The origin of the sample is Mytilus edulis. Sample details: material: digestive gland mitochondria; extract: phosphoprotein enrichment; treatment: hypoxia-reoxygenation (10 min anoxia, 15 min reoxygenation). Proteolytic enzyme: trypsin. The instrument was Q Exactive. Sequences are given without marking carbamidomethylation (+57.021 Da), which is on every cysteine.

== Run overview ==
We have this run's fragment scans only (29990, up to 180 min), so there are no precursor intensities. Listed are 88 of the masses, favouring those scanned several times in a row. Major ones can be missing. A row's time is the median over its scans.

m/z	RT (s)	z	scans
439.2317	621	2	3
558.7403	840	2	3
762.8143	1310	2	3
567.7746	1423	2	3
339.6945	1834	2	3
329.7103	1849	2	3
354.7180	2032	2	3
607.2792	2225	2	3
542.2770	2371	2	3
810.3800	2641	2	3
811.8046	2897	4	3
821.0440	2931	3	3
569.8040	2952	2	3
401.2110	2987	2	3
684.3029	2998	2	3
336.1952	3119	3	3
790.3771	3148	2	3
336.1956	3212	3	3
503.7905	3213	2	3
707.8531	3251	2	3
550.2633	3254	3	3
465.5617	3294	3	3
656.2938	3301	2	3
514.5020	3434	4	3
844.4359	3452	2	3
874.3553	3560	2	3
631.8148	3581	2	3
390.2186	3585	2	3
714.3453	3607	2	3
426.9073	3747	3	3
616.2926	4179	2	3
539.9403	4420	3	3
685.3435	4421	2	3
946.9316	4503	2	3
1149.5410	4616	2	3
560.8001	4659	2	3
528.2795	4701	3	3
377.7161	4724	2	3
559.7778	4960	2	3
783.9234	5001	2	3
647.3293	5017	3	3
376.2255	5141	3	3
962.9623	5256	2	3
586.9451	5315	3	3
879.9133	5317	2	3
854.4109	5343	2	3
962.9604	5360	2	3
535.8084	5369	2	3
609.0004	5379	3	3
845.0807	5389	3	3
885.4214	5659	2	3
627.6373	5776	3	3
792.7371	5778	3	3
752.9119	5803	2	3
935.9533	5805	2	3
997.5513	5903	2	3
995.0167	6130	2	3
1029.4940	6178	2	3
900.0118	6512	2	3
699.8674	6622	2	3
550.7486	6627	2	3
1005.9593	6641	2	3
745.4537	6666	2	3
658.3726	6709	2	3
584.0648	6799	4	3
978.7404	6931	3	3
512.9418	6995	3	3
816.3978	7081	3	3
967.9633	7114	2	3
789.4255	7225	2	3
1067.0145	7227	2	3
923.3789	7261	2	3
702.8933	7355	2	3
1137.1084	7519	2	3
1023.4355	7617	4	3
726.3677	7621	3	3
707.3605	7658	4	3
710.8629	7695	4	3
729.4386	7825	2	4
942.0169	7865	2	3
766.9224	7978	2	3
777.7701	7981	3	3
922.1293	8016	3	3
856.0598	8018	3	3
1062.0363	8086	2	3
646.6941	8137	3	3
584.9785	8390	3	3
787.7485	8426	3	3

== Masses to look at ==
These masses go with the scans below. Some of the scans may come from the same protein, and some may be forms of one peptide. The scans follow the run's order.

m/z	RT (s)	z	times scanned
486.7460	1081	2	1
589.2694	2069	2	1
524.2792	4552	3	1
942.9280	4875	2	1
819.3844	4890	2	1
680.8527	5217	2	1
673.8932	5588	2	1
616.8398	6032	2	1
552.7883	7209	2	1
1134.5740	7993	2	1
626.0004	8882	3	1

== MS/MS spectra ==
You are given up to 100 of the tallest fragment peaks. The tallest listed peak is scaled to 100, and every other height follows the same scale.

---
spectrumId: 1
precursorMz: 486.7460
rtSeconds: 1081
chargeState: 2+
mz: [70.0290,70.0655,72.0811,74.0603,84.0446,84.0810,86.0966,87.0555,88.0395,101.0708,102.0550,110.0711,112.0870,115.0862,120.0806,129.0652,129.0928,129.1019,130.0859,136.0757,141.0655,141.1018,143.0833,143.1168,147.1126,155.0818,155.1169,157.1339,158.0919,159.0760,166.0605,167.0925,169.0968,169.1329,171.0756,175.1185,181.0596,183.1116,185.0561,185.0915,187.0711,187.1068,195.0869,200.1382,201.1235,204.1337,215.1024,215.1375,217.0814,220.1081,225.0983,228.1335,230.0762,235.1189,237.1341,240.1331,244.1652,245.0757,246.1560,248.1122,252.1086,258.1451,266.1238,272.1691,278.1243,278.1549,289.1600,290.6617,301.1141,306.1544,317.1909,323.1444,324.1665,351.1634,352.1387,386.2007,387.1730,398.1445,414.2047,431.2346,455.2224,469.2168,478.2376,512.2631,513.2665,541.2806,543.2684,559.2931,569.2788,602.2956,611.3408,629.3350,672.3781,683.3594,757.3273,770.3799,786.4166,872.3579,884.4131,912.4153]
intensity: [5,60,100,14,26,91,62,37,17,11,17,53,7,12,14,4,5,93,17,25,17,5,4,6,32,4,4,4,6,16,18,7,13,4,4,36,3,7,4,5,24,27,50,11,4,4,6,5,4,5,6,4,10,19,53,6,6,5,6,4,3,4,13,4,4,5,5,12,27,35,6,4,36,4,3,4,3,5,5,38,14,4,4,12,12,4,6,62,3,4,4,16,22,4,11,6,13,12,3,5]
Ions assigned:
Imm-Q-NH3 84.04
Imm-L/I 86.10
Imm-N 87.06
Imm-D 88.04
Imm-Q 101.07
Imm-R-NH3 112.09
y1-NH3 158.09
a2 159.08
y1 175.12
b2 187.07
y2 246.16
b3 301.11
y3 317.19
y4 431.23
precursor-NH3++ 478.24
y5 559.29
y6 672.38
y7 786.42
y8-NH3 884.41
Plausible peptides:
1. ADNLQNAAR, probability 99%
Protein: omega-amidase (MEDL_8258, A0A8S3QEV2)

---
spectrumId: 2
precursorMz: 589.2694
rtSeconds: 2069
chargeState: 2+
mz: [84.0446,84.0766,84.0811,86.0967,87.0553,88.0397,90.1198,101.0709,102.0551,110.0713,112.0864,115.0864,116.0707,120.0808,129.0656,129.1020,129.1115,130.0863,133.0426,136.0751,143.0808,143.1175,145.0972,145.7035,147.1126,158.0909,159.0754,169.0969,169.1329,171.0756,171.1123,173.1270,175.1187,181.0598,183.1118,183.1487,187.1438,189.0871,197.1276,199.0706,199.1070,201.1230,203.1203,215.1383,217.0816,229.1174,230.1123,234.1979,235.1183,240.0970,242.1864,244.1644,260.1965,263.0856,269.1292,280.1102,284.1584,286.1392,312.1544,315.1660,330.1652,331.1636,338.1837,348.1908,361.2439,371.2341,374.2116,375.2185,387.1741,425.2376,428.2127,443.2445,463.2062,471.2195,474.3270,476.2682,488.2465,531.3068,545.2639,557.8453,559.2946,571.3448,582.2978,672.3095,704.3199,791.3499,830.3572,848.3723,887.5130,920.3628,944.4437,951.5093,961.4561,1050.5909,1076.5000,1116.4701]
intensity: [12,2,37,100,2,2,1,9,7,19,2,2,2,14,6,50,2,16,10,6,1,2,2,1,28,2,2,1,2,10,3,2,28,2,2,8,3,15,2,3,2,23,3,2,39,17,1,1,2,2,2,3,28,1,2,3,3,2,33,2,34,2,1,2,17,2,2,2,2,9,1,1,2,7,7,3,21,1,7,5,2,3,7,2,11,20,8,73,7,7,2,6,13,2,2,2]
Ions assigned:
Imm-L/I 86.10
Imm-D 88.04
Imm-R-NH3 112.09
IG-CO internal 143.12
y1-NH3 158.09
IG internal 171.11
y1 175.12
a2 189.09
b2-H2O 199.07
TP internal 199.11
DI-CO internal 201.12
b2 217.08
DI internal 229.12
DIG internal 286.14
b3-H2O 312.15
b3 330.17
y7-H2O++ 387.17
y4-NH3 471.22
y4 488.25
y6 704.32
y7 791.35
y8-H2O 830.36
y8 848.37
y9 961.46
Plausible peptides:
1. TDIGSDTPTDR, probability 99%
Protein: AADACL3_4 (MEDL_23449, A0A8S3RRH1)

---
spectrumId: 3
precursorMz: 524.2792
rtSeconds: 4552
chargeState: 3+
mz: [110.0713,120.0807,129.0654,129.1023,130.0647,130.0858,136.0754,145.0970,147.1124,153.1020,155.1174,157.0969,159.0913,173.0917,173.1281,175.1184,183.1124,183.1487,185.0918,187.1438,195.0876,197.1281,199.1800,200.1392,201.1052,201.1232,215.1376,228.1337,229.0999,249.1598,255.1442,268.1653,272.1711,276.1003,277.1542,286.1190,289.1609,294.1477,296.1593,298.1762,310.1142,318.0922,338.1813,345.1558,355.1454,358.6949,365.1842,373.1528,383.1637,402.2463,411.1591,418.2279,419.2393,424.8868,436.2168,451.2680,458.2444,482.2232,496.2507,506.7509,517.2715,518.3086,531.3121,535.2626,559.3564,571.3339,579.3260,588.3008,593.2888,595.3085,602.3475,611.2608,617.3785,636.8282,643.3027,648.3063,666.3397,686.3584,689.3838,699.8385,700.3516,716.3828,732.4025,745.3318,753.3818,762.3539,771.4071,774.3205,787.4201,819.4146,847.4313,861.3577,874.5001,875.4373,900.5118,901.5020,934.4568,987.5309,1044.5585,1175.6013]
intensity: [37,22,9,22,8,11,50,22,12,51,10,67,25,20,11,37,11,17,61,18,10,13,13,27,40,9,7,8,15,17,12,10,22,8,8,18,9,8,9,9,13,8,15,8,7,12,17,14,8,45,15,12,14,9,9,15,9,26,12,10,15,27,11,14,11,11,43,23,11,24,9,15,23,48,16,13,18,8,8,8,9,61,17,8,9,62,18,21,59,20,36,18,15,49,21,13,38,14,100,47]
Ions assigned:
Imm-H 110.07
Imm-Y 136.08
a2 157.10
y1 175.12
b2 185.09
MGS internal 276.10
PMG internal 286.12
b3 298.18
y2 338.18
y5++ 358.69
PMGS internal 373.15
y11+++ 424.89
y3 451.27
b10++ 496.25
y4 579.33
y10++ 588.30
y11++ 636.83
y5 716.38
y6 787.42
y7 900.51
y8 987.53
y9 1044.56
y10 1175.60
Plausible peptides:
1. SPIPMGSLAHQIYR at M+1, probability 99%
Protein: 3-hydroxyisobutyrate dehydrogenase (MEDL_69258, A0A8S3VNM0)

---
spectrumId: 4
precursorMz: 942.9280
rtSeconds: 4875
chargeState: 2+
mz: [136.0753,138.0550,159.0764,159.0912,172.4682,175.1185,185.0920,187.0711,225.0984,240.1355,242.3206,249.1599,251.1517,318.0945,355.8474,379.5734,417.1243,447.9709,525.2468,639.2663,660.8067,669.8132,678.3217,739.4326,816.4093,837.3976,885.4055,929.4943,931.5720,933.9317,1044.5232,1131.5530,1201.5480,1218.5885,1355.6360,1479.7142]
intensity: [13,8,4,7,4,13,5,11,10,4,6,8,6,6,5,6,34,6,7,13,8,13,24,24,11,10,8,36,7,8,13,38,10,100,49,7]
Ions assigned:
a2 159.08
Imm-W 159.09
y1 175.12
b2 187.07
HS internal 225.10
IH internal 251.15
b4 417.12
y11-NH3++ 669.81
y11++ 678.32
y6 816.41
y15++ 885.41
y7 929.49
y8 1044.52
y9 1131.55
y10-NH3 1201.55
y10 1218.59
y11 1355.64
Plausible peptides:
1. DADDIHSSDINWQNVR, probability 99%
Protein: Uncharacterized protein (MEDL_23674, A0A8S3RLN8)

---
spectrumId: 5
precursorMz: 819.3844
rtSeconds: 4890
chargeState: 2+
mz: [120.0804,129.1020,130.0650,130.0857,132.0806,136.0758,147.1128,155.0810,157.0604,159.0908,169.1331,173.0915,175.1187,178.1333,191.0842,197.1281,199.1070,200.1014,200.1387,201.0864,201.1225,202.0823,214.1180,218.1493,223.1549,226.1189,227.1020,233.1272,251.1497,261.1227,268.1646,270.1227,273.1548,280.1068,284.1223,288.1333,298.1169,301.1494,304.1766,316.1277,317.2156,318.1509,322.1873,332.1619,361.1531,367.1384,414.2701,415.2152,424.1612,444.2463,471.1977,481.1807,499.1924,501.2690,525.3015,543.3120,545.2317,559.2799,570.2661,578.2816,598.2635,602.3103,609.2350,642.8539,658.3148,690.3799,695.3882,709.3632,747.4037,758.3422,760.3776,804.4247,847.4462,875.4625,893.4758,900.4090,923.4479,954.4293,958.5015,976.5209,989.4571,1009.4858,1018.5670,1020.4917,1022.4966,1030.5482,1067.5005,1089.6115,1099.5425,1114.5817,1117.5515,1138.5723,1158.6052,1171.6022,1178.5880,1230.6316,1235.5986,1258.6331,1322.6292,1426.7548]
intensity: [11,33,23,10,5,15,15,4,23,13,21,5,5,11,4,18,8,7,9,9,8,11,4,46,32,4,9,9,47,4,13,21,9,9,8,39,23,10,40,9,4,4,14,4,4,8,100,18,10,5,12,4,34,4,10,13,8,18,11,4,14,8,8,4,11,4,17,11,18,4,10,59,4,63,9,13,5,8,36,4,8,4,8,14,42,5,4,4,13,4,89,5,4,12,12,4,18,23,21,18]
Ions assigned: none made
Plausible peptides: no confident match

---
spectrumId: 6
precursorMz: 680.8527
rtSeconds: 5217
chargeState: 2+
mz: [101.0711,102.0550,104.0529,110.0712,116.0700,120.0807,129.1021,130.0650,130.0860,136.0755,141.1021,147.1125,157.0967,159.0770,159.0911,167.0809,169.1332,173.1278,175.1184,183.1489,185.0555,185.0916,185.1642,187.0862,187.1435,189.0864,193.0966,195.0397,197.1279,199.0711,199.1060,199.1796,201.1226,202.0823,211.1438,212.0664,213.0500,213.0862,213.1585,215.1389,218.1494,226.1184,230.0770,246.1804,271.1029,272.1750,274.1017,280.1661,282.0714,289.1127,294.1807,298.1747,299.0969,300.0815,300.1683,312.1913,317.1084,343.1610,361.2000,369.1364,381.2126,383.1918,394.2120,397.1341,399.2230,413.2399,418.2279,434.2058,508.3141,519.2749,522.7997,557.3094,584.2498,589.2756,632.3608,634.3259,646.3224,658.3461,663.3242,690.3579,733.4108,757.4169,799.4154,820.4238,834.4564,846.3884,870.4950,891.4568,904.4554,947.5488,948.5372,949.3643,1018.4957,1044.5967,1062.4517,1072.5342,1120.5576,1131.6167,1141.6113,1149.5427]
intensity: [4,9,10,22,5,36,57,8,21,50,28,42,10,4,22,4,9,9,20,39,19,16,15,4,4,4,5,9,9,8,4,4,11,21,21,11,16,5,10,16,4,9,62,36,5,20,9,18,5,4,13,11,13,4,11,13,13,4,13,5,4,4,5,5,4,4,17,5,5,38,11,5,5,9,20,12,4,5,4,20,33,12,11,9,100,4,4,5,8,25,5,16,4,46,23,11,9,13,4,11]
Ions assigned:
y1-H2O 129.10
y1-NH3 130.09
y1 147.11
a2 202.08
b2-H2O 212.07
b2-NH3 213.05
b2 230.08
y2 246.18
TGD internal 274.10
SPI-H2O internal 280.17
a3 289.11
PIT-H2O internal 294.18
SPI internal 298.17
b3-H2O 299.10
b3-NH3 300.08
PIT internal 312.19
b3 317.11
b4-NH3 397.13
SPIT internal 399.22
PITT internal 413.24
y4 418.23
y5 519.27
y10++ 522.80
y11-H2O++ 557.31
y6 632.36
y7 733.41
y8 834.46
y9 947.55
y10 1044.60
y11 1131.62
Plausible peptides:
1. DNSPITTITGDVK, probability 99%
Protein: Uncharacterized protein (MEDL_23674, A0A8S3RLN8)

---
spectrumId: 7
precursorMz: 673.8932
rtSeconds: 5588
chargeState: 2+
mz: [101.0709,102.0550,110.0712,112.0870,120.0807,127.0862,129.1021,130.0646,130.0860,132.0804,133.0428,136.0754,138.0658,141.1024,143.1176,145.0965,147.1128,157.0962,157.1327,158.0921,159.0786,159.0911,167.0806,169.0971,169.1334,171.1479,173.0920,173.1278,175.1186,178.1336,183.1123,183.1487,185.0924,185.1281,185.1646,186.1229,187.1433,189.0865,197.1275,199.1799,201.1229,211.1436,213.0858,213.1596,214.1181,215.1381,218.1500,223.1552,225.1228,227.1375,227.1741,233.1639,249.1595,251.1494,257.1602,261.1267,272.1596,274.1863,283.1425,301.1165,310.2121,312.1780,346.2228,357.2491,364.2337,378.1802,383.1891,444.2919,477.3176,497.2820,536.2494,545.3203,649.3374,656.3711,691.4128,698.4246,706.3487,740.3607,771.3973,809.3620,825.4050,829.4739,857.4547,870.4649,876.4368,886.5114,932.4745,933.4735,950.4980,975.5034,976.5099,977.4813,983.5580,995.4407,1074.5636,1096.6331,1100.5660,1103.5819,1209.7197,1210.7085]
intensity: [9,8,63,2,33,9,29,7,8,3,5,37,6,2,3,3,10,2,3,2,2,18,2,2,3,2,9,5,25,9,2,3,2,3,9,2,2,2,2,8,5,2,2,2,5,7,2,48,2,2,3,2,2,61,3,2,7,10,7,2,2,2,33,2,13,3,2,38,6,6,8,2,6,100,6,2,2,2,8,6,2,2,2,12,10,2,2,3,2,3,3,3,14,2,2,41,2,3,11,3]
Ions assigned:
Imm-H 110.07
Imm-R-NH3 112.09
y1-NH3 158.09
y1 175.12
DP-CO internal 185.09
LV-CO internal 185.16
LL-CO internal 199.18
DP internal 213.09
LV internal 213.16
a2 223.16
LL internal 227.17
b2 251.15
y2-NH3 257.16
y2 274.19
b3-H2O 346.22
b3 364.23
PDGI internal 383.19
y4 444.29
b4 477.32
y6 656.37
b6 691.41
y7 771.40
y8 870.46
y9 983.56
y10 1096.63
y11 1209.72
Plausible peptides:
1. HLLLVDPDGIVR, probability 99%
Protein: SHC-transforming protein 3,SHC-transforming protein 2,SHC-transforming protein 1,SHC-transforming protein 4 (MEDL_68970, A0A8S3VJ02)

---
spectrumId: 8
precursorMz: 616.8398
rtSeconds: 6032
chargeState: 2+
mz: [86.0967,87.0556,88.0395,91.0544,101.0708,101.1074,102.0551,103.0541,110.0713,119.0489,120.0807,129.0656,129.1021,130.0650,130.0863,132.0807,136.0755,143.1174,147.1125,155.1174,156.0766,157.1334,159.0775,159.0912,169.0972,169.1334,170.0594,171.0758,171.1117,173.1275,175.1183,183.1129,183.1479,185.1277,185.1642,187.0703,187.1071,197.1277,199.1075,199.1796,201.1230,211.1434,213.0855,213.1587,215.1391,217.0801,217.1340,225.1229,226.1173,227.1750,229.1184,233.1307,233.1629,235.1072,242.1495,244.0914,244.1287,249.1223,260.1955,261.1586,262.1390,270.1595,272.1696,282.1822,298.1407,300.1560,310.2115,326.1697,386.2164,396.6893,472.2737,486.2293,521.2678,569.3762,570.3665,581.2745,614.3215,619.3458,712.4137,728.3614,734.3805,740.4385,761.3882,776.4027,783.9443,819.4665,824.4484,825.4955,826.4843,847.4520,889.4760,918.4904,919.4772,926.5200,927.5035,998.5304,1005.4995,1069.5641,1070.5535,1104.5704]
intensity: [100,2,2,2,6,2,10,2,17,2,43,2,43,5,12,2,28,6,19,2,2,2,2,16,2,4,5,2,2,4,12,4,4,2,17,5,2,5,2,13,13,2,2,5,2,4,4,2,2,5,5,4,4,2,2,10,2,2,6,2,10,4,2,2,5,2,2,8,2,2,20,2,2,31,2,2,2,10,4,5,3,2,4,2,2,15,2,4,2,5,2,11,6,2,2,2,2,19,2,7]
Ions assigned:
Imm-L/I 86.10
Imm-D 88.04
a1 101.11
Imm-F 120.08
y1-H2O 129.10
y1-NH3 130.09
y1 147.11
Imm-W 159.09
y2-H2O 244.13
y2 262.14
ALD internal 300.16
PLD internal 326.17
b3 386.22
y4 472.27
b5 614.32
y5 619.35
y6 734.38
b6 761.39
y7 847.45
y8 918.49
y9 1104.57
Plausible peptides:
1. KWALDFPLDK, probability 99%
Protein: Uncharacterized protein (MEDL_23674, A0A8S3RLN8)

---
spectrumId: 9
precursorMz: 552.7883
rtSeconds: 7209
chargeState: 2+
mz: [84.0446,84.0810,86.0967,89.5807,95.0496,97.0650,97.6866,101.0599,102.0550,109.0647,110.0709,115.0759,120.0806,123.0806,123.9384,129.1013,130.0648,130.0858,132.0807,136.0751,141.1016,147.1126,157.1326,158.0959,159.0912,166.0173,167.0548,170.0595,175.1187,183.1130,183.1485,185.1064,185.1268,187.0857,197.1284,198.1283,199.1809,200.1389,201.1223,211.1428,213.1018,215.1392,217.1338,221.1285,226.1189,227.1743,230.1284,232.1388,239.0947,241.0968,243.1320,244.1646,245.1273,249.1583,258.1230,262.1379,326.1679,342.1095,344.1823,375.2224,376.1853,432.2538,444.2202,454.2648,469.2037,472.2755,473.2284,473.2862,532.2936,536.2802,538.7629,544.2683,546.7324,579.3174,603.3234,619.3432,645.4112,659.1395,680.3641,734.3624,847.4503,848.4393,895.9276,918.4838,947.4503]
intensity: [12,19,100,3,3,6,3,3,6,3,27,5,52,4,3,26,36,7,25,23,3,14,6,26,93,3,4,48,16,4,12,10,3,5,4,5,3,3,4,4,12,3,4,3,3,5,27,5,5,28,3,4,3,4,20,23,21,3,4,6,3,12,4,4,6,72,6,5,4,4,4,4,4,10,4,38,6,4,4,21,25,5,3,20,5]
Against scan 8, this peptide measures about 128.10 Da lighter. Recurring here: that scan's y1, y2, y4, y5, y7 and y8.
Ions assigned:
Imm-K-NH3 84.08
Imm-L/I 86.10
Imm-F 120.08
y1-H2O 129.10
y1-NH3 130.09
y1 147.11
AL-CO internal 157.13
Imm-W 159.09
PL-CO internal 183.15
AL internal 185.13
PL internal 211.14
FP-CO internal 217.13
a2 230.13
FP internal 245.13
b2 258.12
y2 262.14
PLD internal 326.17
y3 375.22
LDF internal 376.19
y4-H2O 454.26
y4 472.28
precursor-NH3++ 544.27
y5 619.34
y6 734.36
y7 847.45
y8 918.48
Plausible peptides:
1. WALDFPLDK, probability 99%
Protein: Uncharacterized protein (MEDL_23674, A0A8S3RLN8)

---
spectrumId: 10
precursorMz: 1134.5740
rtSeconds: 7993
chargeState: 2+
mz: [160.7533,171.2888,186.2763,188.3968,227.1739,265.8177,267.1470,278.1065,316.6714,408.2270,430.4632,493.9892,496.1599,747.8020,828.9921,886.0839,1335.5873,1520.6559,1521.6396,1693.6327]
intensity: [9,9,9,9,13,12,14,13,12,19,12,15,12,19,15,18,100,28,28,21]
Ions assigned:
b2 227.17
IFF internal 408.23
y12 1335.59
y14 1520.66
Plausible peptides:
1. LIFFLLGQPSSEQNQESSSR at M+1, probability 60%
2. none of these, probability 40%
Protein: Ubiquitin carboxyl-terminal hydrolase 24 (MEDL_40921, A0A8S3TC36), if the peptide is right

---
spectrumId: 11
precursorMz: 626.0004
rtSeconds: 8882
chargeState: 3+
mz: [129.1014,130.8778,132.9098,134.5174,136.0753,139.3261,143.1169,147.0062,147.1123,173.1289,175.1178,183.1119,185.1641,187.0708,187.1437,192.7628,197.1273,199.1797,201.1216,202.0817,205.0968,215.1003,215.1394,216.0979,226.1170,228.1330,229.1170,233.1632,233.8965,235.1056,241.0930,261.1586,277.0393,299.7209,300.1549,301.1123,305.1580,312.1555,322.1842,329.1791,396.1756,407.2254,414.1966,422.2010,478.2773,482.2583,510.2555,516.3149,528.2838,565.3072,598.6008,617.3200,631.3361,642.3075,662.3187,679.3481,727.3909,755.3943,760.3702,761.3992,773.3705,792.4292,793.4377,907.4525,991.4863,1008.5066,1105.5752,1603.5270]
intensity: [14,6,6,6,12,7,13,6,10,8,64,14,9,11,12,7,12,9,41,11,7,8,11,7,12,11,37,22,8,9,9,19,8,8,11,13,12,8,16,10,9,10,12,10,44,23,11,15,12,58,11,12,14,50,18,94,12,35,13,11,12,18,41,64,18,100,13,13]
Ions assigned:
y1 175.12
GE internal 187.07
LT-CO internal 187.14
LT-H2O internal 197.13
a2 201.12
NS internal 202.08
LT internal 215.14
NL internal 228.13
b2 229.12
LGE internal 300.15
GEN internal 301.11
y2-NH3 305.16
y2 322.18
LGEN internal 414.20
y4 478.28
b5-H2O 510.26
y5 565.31
b6 642.31
y6-NH3 662.32
y6 679.35
a7 727.39
b7 755.39
y7 792.43
y8 907.45
y9-NH3 991.49
y9 1008.51
Plausible peptides:
1. LDLGENLLTDLNSGVFR, probability 99%
Protein: CPN2 (MEDL_22407, A0A8S3RJI7)

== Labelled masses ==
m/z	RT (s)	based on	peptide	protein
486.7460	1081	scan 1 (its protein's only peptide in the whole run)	ADNLQNAAR	omega-amidase (A0A8S3QEV2) (rests on one peptide)
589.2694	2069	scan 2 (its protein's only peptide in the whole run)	TDIGSDTPTDR	AADACL3_4 (A0A8S3RRH1) (rests on one peptide)
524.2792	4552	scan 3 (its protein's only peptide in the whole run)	SPIPMGSLAHQIYR at M+1	3-hydroxyisobutyrate dehydrogenase (A0A8S3VNM0) (rests on one peptide)
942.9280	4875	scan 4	DADDIHSSDINWQNVR	Uncharacterized protein (A0A8S3RLN8)
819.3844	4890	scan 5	unassigned	-
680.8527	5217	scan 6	DNSPITTITGDVK	Uncharacterized protein (A0A8S3RLN8)
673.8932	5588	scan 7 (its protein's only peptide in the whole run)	HLLLVDPDGIVR	SHC-transforming protein 3,SHC-transforming protein 2,SHC-transforming protein 1,SHC-transforming protein 4 (A0A8S3VJ02) (rests on one peptide)
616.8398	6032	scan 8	KWALDFPLDK	Uncharacterized protein (A0A8S3RLN8)
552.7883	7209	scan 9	WALDFPLDK	Uncharacterized protein (A0A8S3RLN8)
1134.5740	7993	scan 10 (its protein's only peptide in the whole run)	LIFFLLGQPSSEQNQESSSR at M+1 (uncertain)	Ubiquitin carboxyl-terminal hydrolase 24 (A0A8S3TC36), if the peptide is right (rests on one peptide)
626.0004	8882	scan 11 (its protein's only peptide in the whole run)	LDLGENLLTDLNSGVFR	CPN2 (A0A8S3RJI7) (rests on one peptide)

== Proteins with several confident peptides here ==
- Scans 4, 6, 8 and 9: 4 peptides of Uncharacterized protein (MEDL_23674, A0A8S3RLN8). These scans cover residues 14-23, 28-43 and 191-203 of its 252 residues.